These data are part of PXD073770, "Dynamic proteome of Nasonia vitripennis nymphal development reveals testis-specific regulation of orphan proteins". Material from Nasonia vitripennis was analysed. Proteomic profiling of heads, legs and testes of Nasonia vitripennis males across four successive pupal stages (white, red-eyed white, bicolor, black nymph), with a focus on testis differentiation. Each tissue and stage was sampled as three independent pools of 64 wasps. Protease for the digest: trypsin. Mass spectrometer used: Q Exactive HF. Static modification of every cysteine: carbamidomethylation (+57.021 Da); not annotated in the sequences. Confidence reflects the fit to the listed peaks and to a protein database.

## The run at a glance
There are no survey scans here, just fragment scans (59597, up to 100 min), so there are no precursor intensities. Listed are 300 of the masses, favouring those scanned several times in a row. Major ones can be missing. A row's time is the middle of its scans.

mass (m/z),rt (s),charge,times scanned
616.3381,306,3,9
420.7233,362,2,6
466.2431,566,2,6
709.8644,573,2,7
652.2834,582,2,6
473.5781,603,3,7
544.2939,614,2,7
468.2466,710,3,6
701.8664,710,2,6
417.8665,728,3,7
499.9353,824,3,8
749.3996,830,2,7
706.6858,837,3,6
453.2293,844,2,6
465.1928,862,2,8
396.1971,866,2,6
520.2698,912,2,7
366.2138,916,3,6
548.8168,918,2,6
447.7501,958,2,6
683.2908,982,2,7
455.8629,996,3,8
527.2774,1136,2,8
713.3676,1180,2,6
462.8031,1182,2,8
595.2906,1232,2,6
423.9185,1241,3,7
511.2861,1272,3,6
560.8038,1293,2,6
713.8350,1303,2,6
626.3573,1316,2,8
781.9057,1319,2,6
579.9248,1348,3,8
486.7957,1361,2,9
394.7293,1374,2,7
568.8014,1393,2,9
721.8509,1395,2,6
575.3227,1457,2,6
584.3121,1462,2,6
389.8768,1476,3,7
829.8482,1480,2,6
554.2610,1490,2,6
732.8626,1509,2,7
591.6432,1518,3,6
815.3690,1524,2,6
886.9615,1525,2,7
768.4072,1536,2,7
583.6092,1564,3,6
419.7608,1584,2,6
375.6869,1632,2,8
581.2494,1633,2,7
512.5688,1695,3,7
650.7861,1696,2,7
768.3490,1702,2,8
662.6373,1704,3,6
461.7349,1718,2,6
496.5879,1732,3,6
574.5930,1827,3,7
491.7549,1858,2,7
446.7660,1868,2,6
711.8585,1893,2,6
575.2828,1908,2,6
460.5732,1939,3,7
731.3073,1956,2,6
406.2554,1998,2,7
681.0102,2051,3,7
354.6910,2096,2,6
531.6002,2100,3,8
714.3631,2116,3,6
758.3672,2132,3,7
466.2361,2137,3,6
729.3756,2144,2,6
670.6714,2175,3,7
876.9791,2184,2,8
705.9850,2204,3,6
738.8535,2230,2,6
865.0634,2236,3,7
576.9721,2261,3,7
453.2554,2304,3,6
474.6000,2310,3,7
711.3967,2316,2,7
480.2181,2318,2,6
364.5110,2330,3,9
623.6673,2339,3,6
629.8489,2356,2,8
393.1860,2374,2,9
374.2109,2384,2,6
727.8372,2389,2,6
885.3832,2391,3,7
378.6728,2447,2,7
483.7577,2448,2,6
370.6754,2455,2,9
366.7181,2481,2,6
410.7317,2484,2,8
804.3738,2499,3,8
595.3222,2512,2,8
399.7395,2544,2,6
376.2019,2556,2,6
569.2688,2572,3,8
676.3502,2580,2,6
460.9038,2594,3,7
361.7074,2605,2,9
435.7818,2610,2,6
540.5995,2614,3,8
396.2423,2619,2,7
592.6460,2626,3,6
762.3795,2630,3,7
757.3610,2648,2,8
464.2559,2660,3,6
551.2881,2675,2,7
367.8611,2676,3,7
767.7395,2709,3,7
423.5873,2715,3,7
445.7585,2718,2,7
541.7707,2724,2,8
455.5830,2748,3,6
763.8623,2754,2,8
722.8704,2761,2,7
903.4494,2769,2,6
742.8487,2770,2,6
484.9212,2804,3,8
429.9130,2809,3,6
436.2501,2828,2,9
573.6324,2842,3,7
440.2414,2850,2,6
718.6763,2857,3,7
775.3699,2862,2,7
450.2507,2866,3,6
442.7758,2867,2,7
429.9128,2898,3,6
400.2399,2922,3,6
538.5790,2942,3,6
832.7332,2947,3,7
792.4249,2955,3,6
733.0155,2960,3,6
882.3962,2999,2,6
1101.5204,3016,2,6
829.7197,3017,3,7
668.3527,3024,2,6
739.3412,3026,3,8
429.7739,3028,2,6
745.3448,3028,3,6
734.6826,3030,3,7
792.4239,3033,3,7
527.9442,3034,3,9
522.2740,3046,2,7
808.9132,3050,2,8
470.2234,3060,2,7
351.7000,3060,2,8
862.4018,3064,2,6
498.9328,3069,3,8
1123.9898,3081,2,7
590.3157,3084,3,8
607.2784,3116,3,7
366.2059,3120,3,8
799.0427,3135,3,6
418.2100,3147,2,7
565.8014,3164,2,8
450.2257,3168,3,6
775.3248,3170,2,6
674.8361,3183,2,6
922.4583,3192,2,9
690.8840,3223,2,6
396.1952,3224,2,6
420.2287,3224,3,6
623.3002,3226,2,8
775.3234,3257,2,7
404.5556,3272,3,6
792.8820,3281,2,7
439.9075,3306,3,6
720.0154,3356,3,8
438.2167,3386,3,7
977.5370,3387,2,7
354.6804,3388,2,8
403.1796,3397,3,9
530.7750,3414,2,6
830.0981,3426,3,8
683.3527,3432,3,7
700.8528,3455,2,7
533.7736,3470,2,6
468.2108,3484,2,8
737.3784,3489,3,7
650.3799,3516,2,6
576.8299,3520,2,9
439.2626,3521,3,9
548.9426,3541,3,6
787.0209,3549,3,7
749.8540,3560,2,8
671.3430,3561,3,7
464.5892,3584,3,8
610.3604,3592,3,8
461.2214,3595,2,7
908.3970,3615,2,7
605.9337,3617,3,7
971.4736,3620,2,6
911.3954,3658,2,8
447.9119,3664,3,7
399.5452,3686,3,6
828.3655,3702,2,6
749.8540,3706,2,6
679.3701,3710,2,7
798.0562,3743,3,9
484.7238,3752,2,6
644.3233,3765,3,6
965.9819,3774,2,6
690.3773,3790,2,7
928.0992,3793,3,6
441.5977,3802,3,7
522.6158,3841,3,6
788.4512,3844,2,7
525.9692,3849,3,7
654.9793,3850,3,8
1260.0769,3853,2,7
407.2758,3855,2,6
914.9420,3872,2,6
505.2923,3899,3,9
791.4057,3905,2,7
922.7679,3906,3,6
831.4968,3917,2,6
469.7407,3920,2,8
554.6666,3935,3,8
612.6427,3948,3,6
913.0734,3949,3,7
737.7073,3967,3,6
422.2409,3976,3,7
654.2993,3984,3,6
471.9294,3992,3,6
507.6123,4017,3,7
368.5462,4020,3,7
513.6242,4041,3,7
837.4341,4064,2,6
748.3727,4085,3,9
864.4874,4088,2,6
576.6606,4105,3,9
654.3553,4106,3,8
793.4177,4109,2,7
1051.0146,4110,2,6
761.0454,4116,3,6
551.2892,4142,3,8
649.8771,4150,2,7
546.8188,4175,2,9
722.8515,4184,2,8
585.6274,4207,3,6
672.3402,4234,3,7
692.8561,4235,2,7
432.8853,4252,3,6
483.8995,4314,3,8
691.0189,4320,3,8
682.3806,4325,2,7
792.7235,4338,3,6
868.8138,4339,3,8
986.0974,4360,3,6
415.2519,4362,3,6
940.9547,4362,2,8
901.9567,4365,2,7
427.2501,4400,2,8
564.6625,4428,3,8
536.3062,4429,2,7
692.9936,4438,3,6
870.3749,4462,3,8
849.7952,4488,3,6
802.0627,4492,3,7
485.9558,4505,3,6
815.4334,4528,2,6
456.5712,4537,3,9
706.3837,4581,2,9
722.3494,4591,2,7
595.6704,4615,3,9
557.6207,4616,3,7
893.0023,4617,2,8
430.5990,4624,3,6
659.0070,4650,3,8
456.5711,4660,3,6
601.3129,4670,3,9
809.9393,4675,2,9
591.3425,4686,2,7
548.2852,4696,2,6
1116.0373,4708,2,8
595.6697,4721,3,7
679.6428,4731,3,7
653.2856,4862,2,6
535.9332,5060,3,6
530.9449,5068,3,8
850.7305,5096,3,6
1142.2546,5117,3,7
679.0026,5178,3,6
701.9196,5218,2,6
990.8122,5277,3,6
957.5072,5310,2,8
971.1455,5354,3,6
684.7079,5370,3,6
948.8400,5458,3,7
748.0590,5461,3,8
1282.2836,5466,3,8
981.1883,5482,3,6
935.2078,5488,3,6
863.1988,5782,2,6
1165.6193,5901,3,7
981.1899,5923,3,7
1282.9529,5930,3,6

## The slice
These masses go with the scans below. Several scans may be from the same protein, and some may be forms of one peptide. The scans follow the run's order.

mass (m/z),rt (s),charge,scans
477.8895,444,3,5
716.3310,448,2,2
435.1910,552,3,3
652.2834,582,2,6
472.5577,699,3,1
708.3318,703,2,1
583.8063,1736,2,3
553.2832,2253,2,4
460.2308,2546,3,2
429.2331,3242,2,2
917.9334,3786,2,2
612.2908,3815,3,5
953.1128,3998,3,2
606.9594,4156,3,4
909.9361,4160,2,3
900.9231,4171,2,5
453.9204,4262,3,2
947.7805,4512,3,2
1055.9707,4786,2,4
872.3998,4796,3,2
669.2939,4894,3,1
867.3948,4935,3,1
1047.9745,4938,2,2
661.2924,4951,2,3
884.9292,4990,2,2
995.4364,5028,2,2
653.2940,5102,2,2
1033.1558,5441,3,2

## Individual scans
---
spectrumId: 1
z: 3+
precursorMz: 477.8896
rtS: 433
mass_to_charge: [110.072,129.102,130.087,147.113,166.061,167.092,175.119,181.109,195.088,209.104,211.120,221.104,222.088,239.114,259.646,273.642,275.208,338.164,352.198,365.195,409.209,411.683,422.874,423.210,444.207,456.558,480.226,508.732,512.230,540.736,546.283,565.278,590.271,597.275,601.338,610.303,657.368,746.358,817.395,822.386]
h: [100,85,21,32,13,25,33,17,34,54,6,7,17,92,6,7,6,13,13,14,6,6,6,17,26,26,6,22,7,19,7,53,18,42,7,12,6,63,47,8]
Fragment matches: y1 147.113 | y2 275.208 | y5 610.303 | y8²⁺ 512.230 | y9²⁺ 540.736 | y10²⁺ 597.275 | y11³⁺ 444.207 | b2 239.114 | b3 352.198 | b5 546.283 | b5²⁺ 273.642 | b6²⁺ 338.164 | b7²⁺ 411.683 | y1-H2O 129.102 | y1-NH3 130.087 | y7-CH4SO 822.386 | y8-CH4SO²⁺ 480.226 | y10-CH4SO²⁺ 565.278 | b2-H2O 221.104 | a2 211.120 | p-CH4SO³⁺ 456.558 | immonium H 110.072
Likeliest peptide: THLGHEM[Oxidation]M[Oxidation]GMKK
ID confidence: 50%
Alternative assignments: THLGHEM[Oxidation]MGM[Oxidation]KK - 50%
The site of the modification is ambiguous.
From: Uncharacterized protein (A0A7M7TCF4)

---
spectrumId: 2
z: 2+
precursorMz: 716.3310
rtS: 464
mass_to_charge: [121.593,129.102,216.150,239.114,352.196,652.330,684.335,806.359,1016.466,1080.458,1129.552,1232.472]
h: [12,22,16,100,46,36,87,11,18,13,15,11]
Fragment matches: y9 1080.458 | b2 239.114 | b3 352.196 | b7 806.359 | y1-H2O 129.102 | y9-CH4SO 1016.466 | y10-CH4SO 1129.552 | p-CH4SO²⁺ 684.335
Likeliest peptide: THLGHEMM[Oxidation]GM[Oxidation]KK
ID confidence: 60%
Alternative assignments: THLGHEM[Oxidation]MGM[Oxidation]KK - 15%; THLGHEM[Oxidation]M[Oxidation]GMKK - 15%
The site of the modification is ambiguous.
From: Uncharacterized protein (A0A7M7TCF4)

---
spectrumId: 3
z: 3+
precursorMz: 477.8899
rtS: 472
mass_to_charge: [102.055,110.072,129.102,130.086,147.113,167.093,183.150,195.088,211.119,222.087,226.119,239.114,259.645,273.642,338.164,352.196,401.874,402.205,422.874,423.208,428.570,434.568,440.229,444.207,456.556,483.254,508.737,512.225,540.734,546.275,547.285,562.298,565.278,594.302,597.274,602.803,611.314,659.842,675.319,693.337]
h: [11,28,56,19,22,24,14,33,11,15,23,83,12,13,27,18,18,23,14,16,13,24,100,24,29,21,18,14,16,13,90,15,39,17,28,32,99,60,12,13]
Fragment matches: y1 147.113 | y8²⁺ 512.225 | y9²⁺ 540.734 | y10²⁺ 597.274 | y11³⁺ 444.207 | b2 239.114 | b3 352.196 | b5 546.275 | b5²⁺ 273.642 | b6 675.319 | b6²⁺ 338.164 | y1-H2O 129.102 | y1-NH3 130.086 | y6-CH4SO 693.337 | y9-CH4SO²⁺ 508.737 | y10-CH4SO²⁺ 565.278 | a2 211.119 | p-CH4SO³⁺ 456.556 | immonium E 102.055 | immonium H 110.072
Likeliest peptide: THLGHEM[Oxidation]M[Oxidation]GMKK
ID confidence: 45%
Alternative assignments: THLGHEM[Oxidation]MGM[Oxidation]KK - 25%; THLGHEMM[Oxidation]GM[Oxidation]KK - 25%
The site of the modification is ambiguous.
From: Uncharacterized protein (A0A7M7TCF4)

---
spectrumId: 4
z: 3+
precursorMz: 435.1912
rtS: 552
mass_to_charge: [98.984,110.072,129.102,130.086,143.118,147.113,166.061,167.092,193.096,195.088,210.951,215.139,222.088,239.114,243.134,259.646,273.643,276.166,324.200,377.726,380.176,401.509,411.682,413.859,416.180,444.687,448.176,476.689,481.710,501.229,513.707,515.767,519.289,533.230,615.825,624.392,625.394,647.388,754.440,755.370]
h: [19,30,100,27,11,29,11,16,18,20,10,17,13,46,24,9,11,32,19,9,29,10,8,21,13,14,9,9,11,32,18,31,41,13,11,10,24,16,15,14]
Fragment matches: y1 147.113 | y7²⁺ 448.176 | y8²⁺ 476.689 | y9²⁺ 533.230 | y10³⁺ 401.509 | b2 239.114 | b5²⁺ 273.643 | b7²⁺ 411.682 | b9²⁺ 513.707 | y1-H2O 129.102 | y1-NH3 130.086 | y7-CH4SO²⁺ 416.180 | y8-CH4SO²⁺ 444.687 | y9-CH4SO²⁺ 501.229 | a3 324.200 | p-CH4SO³⁺ 413.859 | immonium H 110.072
Likeliest peptide: THLGHEM[Oxidation]M[Oxidation]GMK
ID confidence: 70%
Alternative assignments: THLGHEM[Oxidation]MGM[Oxidation]K - 25%
The site of the modification is ambiguous.
From: Uncharacterized protein (A0A7M7TCF4)

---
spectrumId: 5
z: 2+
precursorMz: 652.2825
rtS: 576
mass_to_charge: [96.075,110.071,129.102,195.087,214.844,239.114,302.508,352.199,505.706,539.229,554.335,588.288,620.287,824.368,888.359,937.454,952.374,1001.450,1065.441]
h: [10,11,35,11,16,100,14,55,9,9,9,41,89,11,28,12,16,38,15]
Fragment matches: y8 952.374 | y9 1065.441 | b2 239.114 | b3 352.199 | b9²⁺ 505.706 | y1-H2O 129.102 | y9-CH4SO 1001.450 | p-CH4SO²⁺ 620.287 | immonium H 110.071
Likeliest peptide: THLGHEM[Oxidation]MGM[Oxidation]K
ID confidence: 40%
Alternative assignments: THLGHEMM[Oxidation]GM[Oxidation]K - 35%; THLGHEM[Oxidation]M[Oxidation]GMK - 15%
The site of the modification is ambiguous.
From: Uncharacterized protein (A0A7M7TCF4)

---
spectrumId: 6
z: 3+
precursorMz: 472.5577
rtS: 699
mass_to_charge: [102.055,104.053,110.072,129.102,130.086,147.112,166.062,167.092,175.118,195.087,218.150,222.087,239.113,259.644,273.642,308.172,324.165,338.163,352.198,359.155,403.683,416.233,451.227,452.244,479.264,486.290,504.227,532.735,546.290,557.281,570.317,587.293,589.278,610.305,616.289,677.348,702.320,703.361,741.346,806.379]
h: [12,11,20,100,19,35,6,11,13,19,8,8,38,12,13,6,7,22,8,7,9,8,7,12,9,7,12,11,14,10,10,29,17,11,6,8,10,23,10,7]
Fragment matches: y1 147.112 | y4 479.264 | y5 610.305 | y6 741.346 | y8²⁺ 504.227 | y9²⁺ 532.735 | y10²⁺ 589.278 | b2 239.113 | b3 352.198 | b5²⁺ 273.642 | b6²⁺ 338.163 | b7²⁺ 403.683 | y1-H2O 129.102 | y1-NH3 130.086 | y6-CH4SO 677.348 | y10-CH4SO²⁺ 557.281 | p-CH4SO³⁺ 451.227 | int(GH-CO) 167.092 | int(GH) 195.087 | int(HLG) 308.172 | immonium E 102.055 | immonium M 104.053 | immonium H 110.072
Likeliest peptide: THLGHEMMGM[Oxidation]KK
ID confidence: 95%
From: Uncharacterized protein (A0A7M7TCF4)

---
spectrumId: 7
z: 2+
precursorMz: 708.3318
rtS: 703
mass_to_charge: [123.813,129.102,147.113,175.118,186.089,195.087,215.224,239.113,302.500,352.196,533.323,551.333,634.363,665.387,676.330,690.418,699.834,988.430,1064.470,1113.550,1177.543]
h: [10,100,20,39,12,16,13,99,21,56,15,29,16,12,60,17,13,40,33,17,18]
Fragment matches: y1 147.113 | y9 1064.470 | y10 1177.543 | b2 239.113 | b3 352.196 | y1-H2O 129.102 | y10-CH4SO 1113.550 | p-CH4SO²⁺ 676.330
Likeliest peptide: THLGHEM[Oxidation]MGMKK
ID confidence: 35%
Alternative assignments: THLGHEMM[Oxidation]GMKK - 30%; THLGHEMMGM[Oxidation]KK - 20%
The site of the modification is ambiguous.
From: Uncharacterized protein (A0A7M7TCF4)

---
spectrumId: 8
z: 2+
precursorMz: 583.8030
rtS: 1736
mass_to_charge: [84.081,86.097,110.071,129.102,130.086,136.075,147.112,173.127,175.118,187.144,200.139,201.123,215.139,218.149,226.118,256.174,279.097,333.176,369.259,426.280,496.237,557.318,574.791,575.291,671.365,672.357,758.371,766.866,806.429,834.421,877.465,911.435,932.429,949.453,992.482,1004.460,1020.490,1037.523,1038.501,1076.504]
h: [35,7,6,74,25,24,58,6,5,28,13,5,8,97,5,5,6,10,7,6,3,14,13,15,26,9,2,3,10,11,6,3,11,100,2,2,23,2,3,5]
Fragment matches: y1 147.112 | y2 218.149 | y3 333.176 | y4 496.237 | y8 911.435 | b2 256.174 | b3 369.259 | b4 426.280 | b5 557.318 | b6 671.365 | b7 834.421 | b8 949.453 | b9 1020.490 | y1-H2O 129.102 | y1-NH3 130.086 | y2-H2O 200.139 | y2-NH3 201.123 | y9-H2O 992.482 | b8-NH3 932.429 | a7 806.429 | p-H2O²⁺ 574.791 | p-NH3²⁺ 575.291 | int(YD) 279.097 | immonium K-NH3 84.081 | immonium L/I 86.097 | immonium Y 136.075
Likeliest peptide: RVLGMNYDAK
ID confidence: 99%
From: Uncharacterized protein (A0A7M7TCF4)

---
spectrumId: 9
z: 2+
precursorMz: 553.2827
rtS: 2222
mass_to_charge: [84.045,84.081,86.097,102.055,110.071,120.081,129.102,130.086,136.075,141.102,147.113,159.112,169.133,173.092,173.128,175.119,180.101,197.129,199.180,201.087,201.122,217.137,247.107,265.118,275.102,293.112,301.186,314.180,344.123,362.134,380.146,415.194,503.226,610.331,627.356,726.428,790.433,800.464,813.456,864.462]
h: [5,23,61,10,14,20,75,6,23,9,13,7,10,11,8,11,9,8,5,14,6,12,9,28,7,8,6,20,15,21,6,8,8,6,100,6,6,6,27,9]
Fragment matches: y1 175.119 | y5 627.356 | y5²⁺ 314.180 | y6 726.428 | y7 813.456 | b2 293.112 | b3 380.146 | y5-NH3 610.331 | b2-H2O 275.102 | b3-H2O 362.134 | a1 102.055 | a2 265.118 | int(VP-CO) 169.133 | int(VP) 197.129 | immonium E-H2O 84.045 | immonium L/I 86.097 | immonium Y 136.075
Likeliest peptide: EYSVPQNIR
ID confidence: 90%
From: Uncharacterized protein (A0A7M7TCF4)

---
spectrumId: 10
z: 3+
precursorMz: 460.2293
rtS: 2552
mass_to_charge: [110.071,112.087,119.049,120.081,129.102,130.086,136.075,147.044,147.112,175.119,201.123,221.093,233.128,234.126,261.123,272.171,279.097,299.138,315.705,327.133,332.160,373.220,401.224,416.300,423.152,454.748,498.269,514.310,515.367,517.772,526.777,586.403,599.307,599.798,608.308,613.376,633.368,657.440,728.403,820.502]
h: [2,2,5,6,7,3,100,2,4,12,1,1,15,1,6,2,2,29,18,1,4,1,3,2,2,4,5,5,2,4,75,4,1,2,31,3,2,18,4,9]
Fragment matches: y1 175.119 | y5²⁺ 315.705 | y6²⁺ 373.220 | y7²⁺ 454.748 | y8²⁺ 498.269 | y9²⁺ 526.777 | y10²⁺ 608.308 | b2 327.133 | y3-NH3 401.224 | y4-NH3 514.310 | y5-NH3 613.376 | y6-NH3 728.403 | y9-H2O²⁺ 517.772 | y10-H2O²⁺ 599.307 | y10-NH3²⁺ 599.798 | a2 299.138 | int(LS) 201.123 | int(YG) 221.093 | int(YD) 279.097 | int(GSYD) 423.152 | immonium R-NH3 112.087 | immonium Y 136.075
Likeliest peptide: YYGSYDVLSRR
ID confidence: 99%
From: Uncharacterized protein (A0A7M7TCF4)

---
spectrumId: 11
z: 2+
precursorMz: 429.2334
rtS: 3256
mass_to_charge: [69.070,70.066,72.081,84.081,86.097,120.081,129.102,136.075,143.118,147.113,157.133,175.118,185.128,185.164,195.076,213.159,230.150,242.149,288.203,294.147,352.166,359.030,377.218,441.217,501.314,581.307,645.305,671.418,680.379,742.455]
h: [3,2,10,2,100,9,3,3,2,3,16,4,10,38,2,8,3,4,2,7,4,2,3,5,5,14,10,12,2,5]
Fragment matches: y1 147.113 | y2 294.147 | y3 441.217 | y5 645.305 | b2 213.159 | y1-H2O 129.102 | y2-CH4SO 230.150 | y3-CH4SO 377.218 | y5-CH4SO 581.307 | y6-CH4SO 680.379 | a2 185.164 | int(GFF) 352.166 | immonium V 72.081 | immonium K-NH3 84.081 | immonium L/I 86.097 | immonium F 120.081
Likeliest peptide: IVGFFM[Oxidation]K
ID confidence: 99%
From: Uncharacterized protein (A0A7M7TCF4)

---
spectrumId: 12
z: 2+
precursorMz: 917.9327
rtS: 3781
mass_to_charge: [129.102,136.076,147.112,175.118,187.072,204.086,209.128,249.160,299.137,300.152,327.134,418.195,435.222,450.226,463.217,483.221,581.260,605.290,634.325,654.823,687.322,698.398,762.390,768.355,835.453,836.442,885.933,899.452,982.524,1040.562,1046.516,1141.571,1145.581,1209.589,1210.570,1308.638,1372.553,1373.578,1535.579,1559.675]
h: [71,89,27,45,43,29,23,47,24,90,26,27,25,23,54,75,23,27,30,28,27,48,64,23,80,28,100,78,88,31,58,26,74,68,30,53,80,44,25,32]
Fragment matches: y1 175.118 | y5 634.325 | y6 762.390 | y7 899.452 | y7²⁺ 450.226 | y8 1046.516 | y9 1209.589 | y9²⁺ 605.290 | y11²⁺ 768.355 | b2 187.072 | b3 300.152 | b4 463.217 | y7-CH4SO 835.453 | y8-CH4SO 982.524 | y9-CH4SO 1145.581 | y10-CH4SO 1308.638 | a4 435.222 | p-CH4SO²⁺ 885.933 | immonium Y 136.076
Likeliest peptide: GELYYYFHQQLM[Oxidation]AR
ID confidence: 99%
From: Uncharacterized protein (A0A7M7TCF4)

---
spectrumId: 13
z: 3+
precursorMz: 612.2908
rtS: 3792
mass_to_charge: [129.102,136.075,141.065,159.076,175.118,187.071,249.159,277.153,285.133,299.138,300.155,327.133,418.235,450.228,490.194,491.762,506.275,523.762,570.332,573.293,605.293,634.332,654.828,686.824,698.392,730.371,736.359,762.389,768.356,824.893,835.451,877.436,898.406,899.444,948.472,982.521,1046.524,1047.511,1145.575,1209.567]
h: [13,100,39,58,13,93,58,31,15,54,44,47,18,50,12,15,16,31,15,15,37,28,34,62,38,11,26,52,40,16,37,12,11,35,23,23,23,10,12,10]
Same neutral mass as scan 12, in a different charge state and at about the same time. Recurring here: that scan's y5, y6, y7, y7²⁺, y8, y9, y9²⁺ and y11²⁺.
Fragment matches: y1 175.118 | y4 506.275 | y5 634.332 | y6 762.389 | y7 899.444 | y7²⁺ 450.228 | y8 1046.524 | y8²⁺ 523.762 | y9 1209.567 | y9²⁺ 605.293 | y10²⁺ 686.824 | y11²⁺ 768.356 | y12²⁺ 824.893 | b2 187.071 | b3 300.155 | y5-CH4SO 570.332 | y6-CH4SO 698.392 | y7-CH4SO 835.451 | y8-CH4SO 982.521 | y8-CH4SO²⁺ 491.762 | y9-CH4SO 1145.575 | y9-CH4SO²⁺ 573.293 | y10-CH4SO²⁺ 654.828 | y11-CH4SO²⁺ 736.359 | a2 159.076 | int(LY-CO) 249.159 | int(LY) 277.153 | int(FH) 285.133 | int(YY-CO) 299.138 | int(YY) 327.133 | int(YYY) 490.194 | immonium Y 136.075
Likeliest peptide: GELYYYFHQQLM[Oxidation]AR
ID confidence: 99%
From: Uncharacterized protein (A0A7M7TCF4)

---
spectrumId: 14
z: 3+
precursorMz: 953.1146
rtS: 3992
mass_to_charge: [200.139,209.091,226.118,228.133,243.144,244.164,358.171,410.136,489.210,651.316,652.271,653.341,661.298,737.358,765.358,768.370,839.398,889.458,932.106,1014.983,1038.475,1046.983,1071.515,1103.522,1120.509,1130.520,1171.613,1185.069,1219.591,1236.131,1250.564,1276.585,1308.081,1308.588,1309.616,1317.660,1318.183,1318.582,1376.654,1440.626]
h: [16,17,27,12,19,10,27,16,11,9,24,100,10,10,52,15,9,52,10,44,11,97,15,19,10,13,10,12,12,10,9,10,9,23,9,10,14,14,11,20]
Fragment matches: y5 653.341 | y6 768.370 | y9 1130.520 | y18²⁺ 1046.983 | y19²⁺ 1103.522 | y20²⁺ 1185.069 | y21²⁺ 1250.564 | y22²⁺ 1308.081 | b2 243.144 | b3 358.171 | b4 489.210 | b5 652.271 | b6 765.358 | y18-CH4SO²⁺ 1014.983 | y18-NH3²⁺ 1038.475 | b2-NH3 226.118 | a6 737.358 | int(DMY) 410.136 | y22²⁺ 13C 1308.588
Likeliest peptide: NKDMYIPSSLENFSTSM[Oxidation]KDPAFYR
ID confidence: 90%
From: Uncharacterized protein (A0A7M7TCF4)

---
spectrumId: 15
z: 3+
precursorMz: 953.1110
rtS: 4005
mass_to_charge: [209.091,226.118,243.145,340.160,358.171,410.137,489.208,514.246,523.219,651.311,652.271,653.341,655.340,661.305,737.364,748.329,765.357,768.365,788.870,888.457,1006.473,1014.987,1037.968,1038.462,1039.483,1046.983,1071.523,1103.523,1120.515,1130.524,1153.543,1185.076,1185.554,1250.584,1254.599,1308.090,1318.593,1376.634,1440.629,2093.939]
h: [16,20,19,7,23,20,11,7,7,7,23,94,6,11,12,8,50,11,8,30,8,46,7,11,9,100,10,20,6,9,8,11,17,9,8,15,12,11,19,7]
The same precursor as scan 14 and at about the same time. Shared peaks include that scan's b6, y5, y6, y9, y18²⁺, y19²⁺, y21²⁺ and y22²⁺.
Fragment matches: y5 653.341 | y6 768.365 | y9 1130.524 | y11 1318.593 | y18²⁺ 1046.983 | y19²⁺ 1103.523 | y21²⁺ 1250.584 | y22²⁺ 1308.090 | b2 243.145 | b3 358.171 | b4 489.208 | b5 652.271 | b6 765.357 | y18-CH4SO²⁺ 1014.987 | y18-H2O²⁺ 1037.968 | y18-NH3²⁺ 1038.462 | y19-CH4SO²⁺ 1071.523 | b2-NH3 226.118 | b3-H2O 340.160 | b6-NH3 748.329 | a6 737.364 | int(DMY) 410.137 | int(PSSLE) 514.246 | int(DMYI) 523.219
Likeliest peptide: NKDMYIPSSLENFSTSM[Oxidation]KDPAFYR
ID confidence: 90%
From: Uncharacterized protein (A0A7M7TCF4)

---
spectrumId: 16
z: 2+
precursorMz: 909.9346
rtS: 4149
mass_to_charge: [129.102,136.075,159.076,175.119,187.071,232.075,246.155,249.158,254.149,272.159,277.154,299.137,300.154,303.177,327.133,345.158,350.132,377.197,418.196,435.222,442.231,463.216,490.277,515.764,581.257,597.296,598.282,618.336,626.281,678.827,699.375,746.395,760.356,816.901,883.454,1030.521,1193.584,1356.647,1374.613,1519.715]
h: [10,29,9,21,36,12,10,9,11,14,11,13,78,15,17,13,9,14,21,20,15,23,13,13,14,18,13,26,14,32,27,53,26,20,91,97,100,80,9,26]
Compared with scan 13, this peptide measures about 16.00 Da lighter. Recurring here: that scan's b2, b3 and y1. Moved by the same mass, divided by the ion's charge: scan 13's y4 to 490.277, y5 to 618.336, y6 to 746.395, y7 to 883.454, y7²⁺ to 442.231.
Fragment matches: y1 175.119 | y2 246.155 | y3 377.197 | y4 490.277 | y5 618.336 | y6 746.395 | y7 883.454 | y7²⁺ 442.231 | y8 1030.521 | y8²⁺ 515.764 | y9 1193.584 | y9²⁺ 597.296 | y10 1356.647 | y10²⁺ 678.827 | y11 1519.715 | y11²⁺ 760.356 | y12²⁺ 816.901 | b2 187.071 | b3 300.154 | b4 463.216 | b5 626.281 | a2 159.076 | a3 272.159 | a4 435.222 | a5 598.282 | int(LY-CO) 249.158 | int(LY) 277.154 | int(YY-CO) 299.137 | int(YY) 327.133 | immonium Y 136.075
Likeliest peptide: GELYYYFHQQLMAR
ID confidence: 99%
From: Uncharacterized protein (A0A7M7TCF4)

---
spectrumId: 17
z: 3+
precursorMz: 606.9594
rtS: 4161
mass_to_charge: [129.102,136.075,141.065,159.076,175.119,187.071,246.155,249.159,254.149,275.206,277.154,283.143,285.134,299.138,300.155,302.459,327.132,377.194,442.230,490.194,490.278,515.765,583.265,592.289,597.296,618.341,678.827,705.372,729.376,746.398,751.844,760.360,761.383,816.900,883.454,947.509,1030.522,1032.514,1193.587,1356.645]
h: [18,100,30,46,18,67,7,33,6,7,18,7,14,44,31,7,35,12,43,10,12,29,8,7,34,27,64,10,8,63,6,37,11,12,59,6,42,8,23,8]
The same neutral mass as scan 16, at another charge and at about the same time. The peaks in common include scan 16's y8, y8²⁺, y9, y9²⁺, y10, y10²⁺, y11²⁺ and y12²⁺.
Fragment matches: y1 175.119 | y2 246.155 | y3 377.194 | y4 490.278 | y5 618.341 | y6 746.398 | y7 883.454 | y7²⁺ 442.230 | y8 1030.522 | y8²⁺ 515.765 | y9 1193.587 | y9²⁺ 597.296 | y10 1356.645 | y10²⁺ 678.827 | y11²⁺ 760.360 | y12²⁺ 816.900 | b2 187.071 | b3 300.155 | y6-NH3 729.376 | y11-NH3²⁺ 751.844 | a2 159.076 | int(LY-CO) 249.159 | int(LY) 277.154 | int(FH) 285.134 | int(YY-CO) 299.138 | int(YY) 327.132 | int(YYY) 490.194 | immonium Y 136.075
Likeliest peptide: GELYYYFHQQLMAR
ID confidence: 99%
From: Uncharacterized protein (A0A7M7TCF4)

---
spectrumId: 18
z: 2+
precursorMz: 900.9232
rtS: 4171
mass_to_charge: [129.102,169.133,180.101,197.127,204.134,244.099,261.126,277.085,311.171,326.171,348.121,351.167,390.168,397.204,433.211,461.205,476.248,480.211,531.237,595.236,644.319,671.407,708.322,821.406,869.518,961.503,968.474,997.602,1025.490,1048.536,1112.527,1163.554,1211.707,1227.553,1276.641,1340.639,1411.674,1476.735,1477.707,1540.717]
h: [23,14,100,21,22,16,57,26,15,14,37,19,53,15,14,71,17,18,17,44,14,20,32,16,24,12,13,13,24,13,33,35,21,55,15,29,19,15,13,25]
Fragment matches: y2 204.134 | y3 351.167 | y4 480.211 | y5 595.236 | y6 708.322 | y7 821.406 | y8 968.474 | y9 1025.490 | y10 1112.527 | y11 1227.553 | y12 1340.639 | y13 1411.674 | y14 1540.717 | b2 261.126 | b3 390.168 | b4 461.205 | y1-H2O 129.102 | y5-CH4SO 531.237 | y6-CH4SO 644.319 | y9-CH4SO 961.503 | y10-CH4SO 1048.536 | y11-CH4SO 1163.554 | y12-CH4SO 1276.641 | b2-CH4SO 197.127 | b3-CH4SO 326.171 | b4-CH4SO 397.204 | a4 433.211 | int(M[Oxidation]E) 277.085 | int(M[Oxidation]EA) 348.121
Likeliest peptide: IM[Oxidation]EAIDSGFIIDEM[Oxidation]GK
ID confidence: 99%
From: Uncharacterized protein (A0A7M7TCF4)

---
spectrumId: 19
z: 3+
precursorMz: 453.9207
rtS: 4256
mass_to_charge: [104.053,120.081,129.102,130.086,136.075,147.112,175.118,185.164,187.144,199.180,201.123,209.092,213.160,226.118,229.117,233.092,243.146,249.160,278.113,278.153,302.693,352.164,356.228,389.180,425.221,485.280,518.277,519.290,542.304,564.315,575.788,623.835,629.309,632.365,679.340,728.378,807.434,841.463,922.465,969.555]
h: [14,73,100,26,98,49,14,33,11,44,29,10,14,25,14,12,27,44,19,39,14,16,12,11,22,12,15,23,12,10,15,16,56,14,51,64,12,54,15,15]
Fragment matches: y1 147.112 | y2 278.153 | y3 425.221 | y5 629.309 | y6 728.378 | y7 841.463 | y8 969.555 | y8²⁺ 485.280 | y9²⁺ 542.304 | y10²⁺ 623.835 | b4 519.290 | y1-H2O 129.102 | y1-NH3 130.086 | a2 249.160 | int(IV-CO) 185.164 | int(IV) 213.160 | int(NK) 243.146 | int(YN) 278.113 | int(GFF) 352.164 | int(NKI) 356.228 | immonium M 104.053 | immonium F 120.081 | immonium Y 136.075
Likeliest peptide: IYNKIVGFFMK
ID confidence: 99%
From: Uncharacterized protein (A0A7M7TCF4)

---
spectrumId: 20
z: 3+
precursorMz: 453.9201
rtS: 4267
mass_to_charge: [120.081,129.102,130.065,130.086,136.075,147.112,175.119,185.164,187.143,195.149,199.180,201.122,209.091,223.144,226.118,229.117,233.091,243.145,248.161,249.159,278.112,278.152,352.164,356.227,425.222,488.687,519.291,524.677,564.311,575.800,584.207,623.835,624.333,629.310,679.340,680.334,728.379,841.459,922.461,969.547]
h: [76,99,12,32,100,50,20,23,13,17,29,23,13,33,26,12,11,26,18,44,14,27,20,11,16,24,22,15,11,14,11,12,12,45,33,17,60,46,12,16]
Same precursor as scan 19 and at about the same time. Recurring here: that scan's y1, y2, y3, y5, y6, y7, y8 and y10²⁺.
Fragment matches: y1 147.112 | y2 278.152 | y3 425.222 | y5 629.310 | y6 728.379 | y7 841.459 | y8 969.547 | y10²⁺ 623.835 | b4 519.291 | y1-H2O 129.102 | y1-NH3 130.086 | a2 249.159 | int(NK) 243.145 | int(YN) 278.112 | int(GFF) 352.164 | int(NKI) 356.227 | immonium F 120.081 | immonium Y 136.075 | y10²⁺ 13C 624.333
Likeliest peptide: IYNKIVGFFMK
ID confidence: 99%
From: Uncharacterized protein (A0A7M7TCF4)

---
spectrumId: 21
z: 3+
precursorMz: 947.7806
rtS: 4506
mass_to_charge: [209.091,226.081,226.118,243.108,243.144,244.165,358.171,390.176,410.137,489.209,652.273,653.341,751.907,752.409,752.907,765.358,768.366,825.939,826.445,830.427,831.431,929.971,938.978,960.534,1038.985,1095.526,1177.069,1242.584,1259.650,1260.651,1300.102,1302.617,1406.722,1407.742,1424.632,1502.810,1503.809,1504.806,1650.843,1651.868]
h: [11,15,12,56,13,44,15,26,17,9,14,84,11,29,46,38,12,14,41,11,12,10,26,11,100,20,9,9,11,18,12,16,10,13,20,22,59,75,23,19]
Against scan 15, the neutral mass is about 15.99 Da lighter. Shared peaks include scan 15's b2, b3, b4, b5, b6, y5 and y6. Shifted by that mass, divided by the ion's charge: that scan's y11 to 1302.617, y18²⁺ to 1038.985, y19²⁺ to 1095.526, y21²⁺ to 1242.584, y22²⁺ to 1300.102.
Fragment matches: y5 653.341 | y6 768.366 | y11 1302.617 | y18²⁺ 1038.985 | y19²⁺ 1095.526 | y20²⁺ 1177.069 | y21²⁺ 1242.584 | y22²⁺ 1300.102 | b2 243.144 | b3 358.171 | b4 489.209 | b5 652.273 | b6 765.358 | b2-NH3 226.118 | int(DMY) 410.137
Likeliest peptide: NKDMYIPSSLENFSTSMKDPAFYR
ID confidence: 90%
From: Uncharacterized protein (A0A7M7TCF4)

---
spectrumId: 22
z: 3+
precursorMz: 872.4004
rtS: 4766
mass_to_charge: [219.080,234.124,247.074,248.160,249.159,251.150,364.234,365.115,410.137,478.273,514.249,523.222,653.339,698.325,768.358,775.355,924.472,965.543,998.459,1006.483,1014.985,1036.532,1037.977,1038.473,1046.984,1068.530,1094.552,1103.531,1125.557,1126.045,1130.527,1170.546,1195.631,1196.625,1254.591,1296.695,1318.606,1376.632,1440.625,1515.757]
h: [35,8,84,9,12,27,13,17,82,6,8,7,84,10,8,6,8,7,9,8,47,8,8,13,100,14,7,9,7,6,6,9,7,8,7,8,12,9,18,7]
Compared with scan 15, this peptide measures about 242.13 Da lighter. Shared peaks include scan 15's y5, y6, y9, y11, y18²⁺ and y19²⁺. Moved by the same mass: that scan's b4 to 247.074 (b2 here), b5 to 410.137 (b3 here), b6 to 523.222 (b4 here).
Fragment matches: y5 653.339 | y6 768.358 | y9 1130.527 | y11 1318.606 | y17²⁺ 998.459 | y18²⁺ 1046.984 | y19²⁺ 1103.531 | b2 247.074 | b3 410.137 | b4 523.222 | y18-CH4SO²⁺ 1014.985 | y18-H2O²⁺ 1037.977 | y18-NH3²⁺ 1038.473 | a2 219.080 | int(PSSLE) 514.249
Likeliest peptide: DMYIPSSLENFSTSM[Oxidation]KDPAFYR
ID confidence: 90%
From: Uncharacterized protein (A0A7M7TCF4)
Further peaks fit a co-eluting peptide: IHINPGM[Oxidation]FTAAFTTAVIYREDTK (3+), giving y2 248.160 | b2 251.150 | b3 364.234 | b4 478.273 | y7 924.472 | y10 1195.631

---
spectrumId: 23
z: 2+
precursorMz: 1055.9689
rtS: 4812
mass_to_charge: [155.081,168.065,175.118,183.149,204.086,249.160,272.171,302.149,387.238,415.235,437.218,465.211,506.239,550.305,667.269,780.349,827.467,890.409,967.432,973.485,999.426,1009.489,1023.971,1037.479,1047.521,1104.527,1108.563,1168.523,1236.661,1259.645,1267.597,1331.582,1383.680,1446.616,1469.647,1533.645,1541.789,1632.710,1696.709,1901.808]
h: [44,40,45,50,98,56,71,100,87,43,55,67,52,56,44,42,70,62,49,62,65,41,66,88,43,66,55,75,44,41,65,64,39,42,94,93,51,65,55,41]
Fragment matches: y1 175.118 | y2 272.171 | y4 506.239 | y8 890.409 | y9 1037.479 | y10 1168.523 | y11 1331.582 | y12 1446.616 | y13 1533.645 | y14 1696.709 | y17²⁺ 999.426 | b4 415.235 | b7 780.349 | y9-CH4SO 973.485 | y10-CH4SO 1104.527 | y13-CH4SO 1469.647 | y14-CH4SO 1632.710 | y17-CH4SO²⁺ 967.432 | a2 183.149 | a4 387.238 | p-CH4SO²⁺ 1023.971 | int(PGF) 302.149 | int(PGFY) 465.211 | int(PGFYSD) 667.269
Likeliest peptide: LPGFYSDYMFNNGVSM[Oxidation]PR
ID confidence: 99%
From: Uncharacterized protein (A0A7M7TCF4)

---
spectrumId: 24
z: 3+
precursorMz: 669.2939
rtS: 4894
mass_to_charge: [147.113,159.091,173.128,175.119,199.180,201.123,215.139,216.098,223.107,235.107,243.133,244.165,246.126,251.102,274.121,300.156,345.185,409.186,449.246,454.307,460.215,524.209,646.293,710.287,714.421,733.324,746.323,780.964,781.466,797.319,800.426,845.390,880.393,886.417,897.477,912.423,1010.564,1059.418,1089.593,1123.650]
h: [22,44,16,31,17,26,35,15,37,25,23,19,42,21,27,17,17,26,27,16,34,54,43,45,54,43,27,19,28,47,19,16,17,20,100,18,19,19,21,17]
Fragment matches: y1 175.119 | y3 409.186 | y4 524.209 | y5 710.287 | y6 797.319 | y8 1059.418 | b2 235.107 | y3-CH4SO 345.185 | y4-CH4SO 460.215 | y5-CH4SO 646.293 | y6-CH4SO 733.324 | y7-CH4SO 880.393 | int(LGE) 300.156 | immonium W 159.091
Likeliest peptide: FSNGLGEIEDFSWDSM[Oxidation]R
ID confidence: 90%
From: Uncharacterized protein (A0A7M7TCF4)

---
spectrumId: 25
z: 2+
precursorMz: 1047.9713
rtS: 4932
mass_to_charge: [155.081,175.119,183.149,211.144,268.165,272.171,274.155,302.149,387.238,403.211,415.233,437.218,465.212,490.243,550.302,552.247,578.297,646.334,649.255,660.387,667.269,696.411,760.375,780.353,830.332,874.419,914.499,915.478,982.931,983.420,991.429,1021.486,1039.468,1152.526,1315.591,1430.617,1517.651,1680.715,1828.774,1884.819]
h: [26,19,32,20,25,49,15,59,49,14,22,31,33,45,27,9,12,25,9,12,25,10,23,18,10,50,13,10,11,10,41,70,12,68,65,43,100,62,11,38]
Against scan 23, this peptide measures about 16.00 Da lighter. Shared peaks include that scan's b4, b7, y1 and y2. Moved by the same mass: scan 23's y4 to 490.243, y8 to 874.419, y9 to 1021.486, y10 to 1152.526, y11 to 1315.591.
Fragment matches: y1 175.119 | y2 272.171 | y3 403.211 | y4 490.243 | y6 646.334 | y7 760.375 | y8 874.419 | y9 1021.486 | y10 1152.526 | y11 1315.591 | y12 1430.617 | y13 1517.651 | y14 1680.715 | y17²⁺ 991.429 | b2 211.144 | b3 268.165 | b4 415.233 | b5 578.297 | b7 780.353 | a2 183.149 | a4 387.238 | a5 550.302 | p-NH3²⁺ 1039.468 | int(PG) 155.081 | int(PGF) 302.149 | int(PGFY) 465.212 | int(PGFYS) 552.247 | int(PGFYSD) 667.269
Likeliest peptide: LPGFYSDYMFNNGVSMPR
ID confidence: 99%
From: Uncharacterized protein (A0A7M7TCF4)

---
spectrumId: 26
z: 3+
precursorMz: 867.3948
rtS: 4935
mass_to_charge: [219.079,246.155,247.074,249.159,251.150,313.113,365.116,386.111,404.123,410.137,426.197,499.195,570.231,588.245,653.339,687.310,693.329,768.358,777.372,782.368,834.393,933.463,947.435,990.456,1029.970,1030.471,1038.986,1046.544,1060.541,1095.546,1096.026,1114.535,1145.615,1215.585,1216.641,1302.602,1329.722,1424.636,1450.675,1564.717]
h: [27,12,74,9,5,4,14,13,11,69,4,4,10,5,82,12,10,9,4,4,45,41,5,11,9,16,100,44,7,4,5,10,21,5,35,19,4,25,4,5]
Fragment matches: y5 653.339 | y6 768.358 | y9 1114.535 | y10 1215.585 | y11 1302.602 | y13²⁺ 782.368 | y17²⁺ 990.456 | y18²⁺ 1038.986 | y19²⁺ 1095.546 | b2 247.074 | b3 410.137 | y18-H2O²⁺ 1029.970 | y18-NH3²⁺ 1030.471 | a2 219.079
Likeliest peptide: DMYIPSSLENFSTSMKDPAFYR picked at isotope +1
ID confidence: 80%
Alternative assignments: DMYIPSSLEN[Deamidated]FSTSMKDPAFYR - 5%
A deamidated peptide is hard to tell from a heavier isotope of the unmodified one.
From: Uncharacterized protein (A0A7M7TCF4)

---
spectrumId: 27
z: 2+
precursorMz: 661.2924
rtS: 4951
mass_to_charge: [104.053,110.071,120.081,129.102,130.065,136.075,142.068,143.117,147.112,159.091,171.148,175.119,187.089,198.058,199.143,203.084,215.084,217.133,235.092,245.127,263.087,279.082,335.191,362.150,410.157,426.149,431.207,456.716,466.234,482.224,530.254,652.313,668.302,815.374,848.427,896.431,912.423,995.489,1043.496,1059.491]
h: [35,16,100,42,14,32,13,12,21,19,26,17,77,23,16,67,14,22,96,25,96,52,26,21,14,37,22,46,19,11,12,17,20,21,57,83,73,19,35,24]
Fragment matches: y1 147.112 | y3 335.191 | y4 482.224 | y5 668.302 | y6 815.374 | y7 912.423 | y7²⁺ 456.716 | y8 1059.491 | y8²⁺ 530.254 | b2 263.087 | b3 410.157 | y1-H2O 129.102 | y7-CH4SO 848.427 | y8-CH4SO 995.489 | a2 235.092 | int(FP-CO) 217.133 | int(FP) 245.127 | int(PFW) 431.207 | immonium M 104.053 | immonium F 120.081 | immonium W 159.091
Likeliest peptide: MMFPFWM[Oxidation]STK
ID confidence: 99%
From: Uncharacterized protein (A0A7M7TCF4)

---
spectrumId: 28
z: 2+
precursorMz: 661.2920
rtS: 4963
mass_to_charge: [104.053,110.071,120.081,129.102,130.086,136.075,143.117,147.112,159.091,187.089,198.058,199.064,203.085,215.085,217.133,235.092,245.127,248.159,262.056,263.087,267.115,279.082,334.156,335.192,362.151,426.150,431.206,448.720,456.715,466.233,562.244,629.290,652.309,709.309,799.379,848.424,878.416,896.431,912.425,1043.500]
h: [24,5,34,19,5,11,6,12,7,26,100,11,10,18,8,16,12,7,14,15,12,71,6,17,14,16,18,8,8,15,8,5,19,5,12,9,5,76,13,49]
Fragment matches: y1 147.112 | y2 248.159 | y3 335.192 | y4 466.233 | y5 652.309 | y6 799.379 | y7 896.431 | y7²⁺ 448.720 | y8 1043.500 | b2 279.082 | b3 426.150 | y1-H2O 129.102 | y1-NH3 130.086 | y7-H2O 878.416 | b2-CH4SO 215.085 | b3-CH4SO 362.151 | p-CH4SO²⁺ 629.290 | int(FP-CO) 217.133 | int(FP) 245.127 | int(FW) 334.156 | int(PFW) 431.206 | int(PFWM) 562.244 | immonium M 104.053 | immonium F 120.081 | immonium W 159.091
Likeliest peptide: MM[Oxidation]FPFWMSTK
ID confidence: 80%
Alternative assignments: M[Oxidation]MFPFWMSTK - 15%
The site of the modification is ambiguous.
From: Uncharacterized protein (A0A7M7TCF4)

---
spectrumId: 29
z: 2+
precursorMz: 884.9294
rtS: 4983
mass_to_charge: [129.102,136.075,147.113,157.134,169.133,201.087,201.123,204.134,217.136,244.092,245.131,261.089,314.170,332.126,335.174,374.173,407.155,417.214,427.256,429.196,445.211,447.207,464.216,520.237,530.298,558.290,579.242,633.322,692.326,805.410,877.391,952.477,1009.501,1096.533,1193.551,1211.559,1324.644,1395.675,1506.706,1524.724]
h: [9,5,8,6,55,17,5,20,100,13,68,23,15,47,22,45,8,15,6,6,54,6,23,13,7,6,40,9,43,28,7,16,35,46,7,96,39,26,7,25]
Fragment matches: y1 147.113 | y2 204.134 | y3 335.174 | y4 464.216 | y5 579.242 | y6 692.326 | y7 805.410 | y8 952.477 | y9 1009.501 | y10 1096.533 | y11 1211.559 | y12 1324.644 | y13 1395.675 | y14 1524.724 | b2 245.131 | b3 374.173 | b4 445.211 | b5 558.290 | y1-H2O 129.102 | y11-H2O 1193.551 | y14-H2O 1506.706 | a2 217.136 | a4 417.214 | a5 530.298 | int(EA) 201.087 | int(ME) 261.089 | int(EAI) 314.170 | int(MEA) 332.126 | int(DSGF) 407.155 | int(EAID) 429.196
Likeliest peptide: IMEAIDSGFIIDEMGK
ID confidence: 99%
From: Uncharacterized protein (A0A7M7TCF4)

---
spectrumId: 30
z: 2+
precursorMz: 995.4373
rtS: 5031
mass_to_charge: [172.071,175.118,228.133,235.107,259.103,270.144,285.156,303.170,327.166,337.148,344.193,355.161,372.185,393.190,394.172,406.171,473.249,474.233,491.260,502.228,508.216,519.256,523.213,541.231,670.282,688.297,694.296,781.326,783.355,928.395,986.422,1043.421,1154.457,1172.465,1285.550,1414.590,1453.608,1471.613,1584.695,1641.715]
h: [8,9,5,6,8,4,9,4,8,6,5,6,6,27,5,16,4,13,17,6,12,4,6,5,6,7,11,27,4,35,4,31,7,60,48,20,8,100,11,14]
Relative to scan 24, the neutral mass is about 16.00 Da lighter. Recurring here: that scan's b2 and y1. Moved by the same mass: that scan's y3 to 393.190, y4 to 508.216, y5 to 694.296, y6 to 781.326, y8 to 1043.421.
Fragment matches: y1 175.118 | y3 393.190 | y4 508.216 | y5 694.296 | y6 781.326 | y7 928.395 | y8 1043.421 | y9 1172.465 | y10 1285.550 | y11 1414.590 | y12 1471.613 | y13 1584.695 | y14 1641.715 | b2 235.107 | b4 406.171 | b5 519.256 | y9-H2O 1154.457 | y12-H2O 1453.608 | b5-NH3 502.228 | b7-NH3 688.297 | a5 491.260 | p-H2O²⁺ 986.422 | int(NG) 172.071 | int(GLG) 228.133 | int(SNG) 259.103 | int(NGL) 285.156 | int(SNGL) 372.185
Likeliest peptide: FSNGLGEIEDFSWDSMR
ID confidence: 99%
From: Uncharacterized protein (A0A7M7TCF4)

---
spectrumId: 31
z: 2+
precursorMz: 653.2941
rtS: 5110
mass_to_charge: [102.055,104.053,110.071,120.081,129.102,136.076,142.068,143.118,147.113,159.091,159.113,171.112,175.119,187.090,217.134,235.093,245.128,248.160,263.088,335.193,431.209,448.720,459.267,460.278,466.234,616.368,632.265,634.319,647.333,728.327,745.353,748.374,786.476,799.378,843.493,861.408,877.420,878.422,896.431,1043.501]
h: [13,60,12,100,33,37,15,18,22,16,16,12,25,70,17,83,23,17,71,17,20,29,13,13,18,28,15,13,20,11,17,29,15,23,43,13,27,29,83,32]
Relative to scan 27, this peptide measures about 16.00 Da lighter. Shared peaks include scan 27's b2, y1 and y3. Shifted by that mass, divided by the ion's charge: scan 27's y4 to 466.234, y6 to 799.378, y7 to 896.431, y7²⁺ to 448.720, y8 to 1043.501.
Fragment matches: y1 147.113 | y2 248.160 | y3 335.193 | y4 466.234 | y6 799.378 | y7 896.431 | y7²⁺ 448.720 | y8 1043.501 | b2 263.088 | y1-H2O 129.102 | y7-H2O 878.422 | a2 235.093 | int(FP-CO) 217.134 | int(FP) 245.128 | int(PFW) 431.209 | immonium M 104.053 | immonium F 120.081 | immonium W 159.091
Likeliest peptide: MMFPFWMSTK
ID confidence: 99%
From: Uncharacterized protein (A0A7M7TCF4)
Further peaks fit a co-eluting peptide: MANSDILISGLGGLGVEIAK (3+), giving y4 460.278 | y6 616.368 | b7 745.353 | y8 786.476 | y9 843.493

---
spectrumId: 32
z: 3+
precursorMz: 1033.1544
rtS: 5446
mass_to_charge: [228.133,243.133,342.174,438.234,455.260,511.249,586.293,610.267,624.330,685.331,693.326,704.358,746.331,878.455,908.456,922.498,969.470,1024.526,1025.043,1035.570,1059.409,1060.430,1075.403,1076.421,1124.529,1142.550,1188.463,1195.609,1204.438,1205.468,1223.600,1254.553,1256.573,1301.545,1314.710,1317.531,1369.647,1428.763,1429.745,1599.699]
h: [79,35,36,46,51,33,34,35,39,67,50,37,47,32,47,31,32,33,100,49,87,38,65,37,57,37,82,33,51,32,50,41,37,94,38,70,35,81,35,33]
Fragment matches: y9 1075.403 | y10 1204.438 | y11 1317.531 | b2 228.133 | b3 342.174 | b4 455.260 | b5 586.293 | b6 746.331 | b10 1142.550 | b11 1256.573 | b12 1369.647 | y17-H2O²⁺ 969.470 | b4-NH3 438.234 | b10-H2O 1124.529 | int(PEGLN) 511.249 | int(PEGLNI) 624.330
Likeliest peptide: QVNIMCPEGLNILANIIEGNYDSM[Oxidation]NMK
ID confidence: 35%
Alternative assignments: QVNIM[Oxidation]CPEGLNILANIIEGNYDSMNMK - 30%; QVNIMCPEGLNILANIIEGNYDSMNM[Oxidation]K - 20%; none of these - 15%
The site of the modification is ambiguous.
From: Uncharacterized protein (A0A7M7TCF4)

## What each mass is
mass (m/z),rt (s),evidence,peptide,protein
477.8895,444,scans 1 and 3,THLGHEM[Oxidation]M[Oxidation]GMKK (site uncertain),Uncharacterized protein (A0A7M7TCF4)
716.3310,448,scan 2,THLGHEMM[Oxidation]GM[Oxidation]KK (site uncertain),Uncharacterized protein (A0A7M7TCF4)
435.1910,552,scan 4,THLGHEM[Oxidation]M[Oxidation]GMK (site uncertain),Uncharacterized protein (A0A7M7TCF4)
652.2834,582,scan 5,THLGHEM[Oxidation]MGM[Oxidation]K (site uncertain),Uncharacterized protein (A0A7M7TCF4)
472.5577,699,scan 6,THLGHEMMGM[Oxidation]KK,Uncharacterized protein (A0A7M7TCF4)
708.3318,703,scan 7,THLGHEM[Oxidation]MGMKK (site uncertain),Uncharacterized protein (A0A7M7TCF4)
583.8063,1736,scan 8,RVLGMNYDAK,Uncharacterized protein (A0A7M7TCF4)
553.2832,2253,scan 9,EYSVPQNIR,Uncharacterized protein (A0A7M7TCF4)
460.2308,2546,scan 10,YYGSYDVLSRR,Uncharacterized protein (A0A7M7TCF4)
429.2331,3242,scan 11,IVGFFM[Oxidation]K,Uncharacterized protein (A0A7M7TCF4)
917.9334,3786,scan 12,GELYYYFHQQLM[Oxidation]AR,Uncharacterized protein (A0A7M7TCF4)
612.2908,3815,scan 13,GELYYYFHQQLM[Oxidation]AR,Uncharacterized protein (A0A7M7TCF4)
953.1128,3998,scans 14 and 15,NKDMYIPSSLENFSTSM[Oxidation]KDPAFYR,Uncharacterized protein (A0A7M7TCF4)
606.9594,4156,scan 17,GELYYYFHQQLMAR,Uncharacterized protein (A0A7M7TCF4)
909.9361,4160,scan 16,GELYYYFHQQLMAR,Uncharacterized protein (A0A7M7TCF4)
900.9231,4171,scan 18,IM[Oxidation]EAIDSGFIIDEM[Oxidation]GK,Uncharacterized protein (A0A7M7TCF4)
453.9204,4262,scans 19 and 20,IYNKIVGFFMK,Uncharacterized protein (A0A7M7TCF4)
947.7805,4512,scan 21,NKDMYIPSSLENFSTSMKDPAFYR,Uncharacterized protein (A0A7M7TCF4)
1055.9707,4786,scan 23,LPGFYSDYMFNNGVSM[Oxidation]PR,Uncharacterized protein (A0A7M7TCF4)
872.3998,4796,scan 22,DMYIPSSLENFSTSM[Oxidation]KDPAFYR,Uncharacterized protein (A0A7M7TCF4)
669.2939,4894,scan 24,FSNGLGEIEDFSWDSM[Oxidation]R,Uncharacterized protein (A0A7M7TCF4)
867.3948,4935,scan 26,DMYIPSSLENFSTSMKDPAFYR picked at isotope +1 (uncertain),Uncharacterized protein (A0A7M7TCF4)
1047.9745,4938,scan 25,LPGFYSDYMFNNGVSMPR,Uncharacterized protein (A0A7M7TCF4)
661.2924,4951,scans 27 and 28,MMFPFWM[Oxidation]STK,Uncharacterized protein (A0A7M7TCF4)
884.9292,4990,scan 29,IMEAIDSGFIIDEMGK,Uncharacterized protein (A0A7M7TCF4)
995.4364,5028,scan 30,FSNGLGEIEDFSWDSMR,Uncharacterized protein (A0A7M7TCF4)
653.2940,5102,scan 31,MMFPFWMSTK,Uncharacterized protein (A0A7M7TCF4)
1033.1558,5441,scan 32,QVNIMCPEGLNILANIIEGNYDSM[Oxidation]NMK (site uncertain),Uncharacterized protein (A0A7M7TCF4)

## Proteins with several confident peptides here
- Scans 1, 2, 3, 4, 5, 6, 7, 8, 9, 10, 11, 12, 13, 14, 15, 16, 17, 18, 19, 20, 21, 22, 23, 24, 25, 26, 27, 28, 29, 30, 31 and 32: 15 peptides of Uncharacterized protein (A0A7M7TCF4). These scans cover residues 197-208, 257-289, 295-329 and 354-451 of its 782 residues.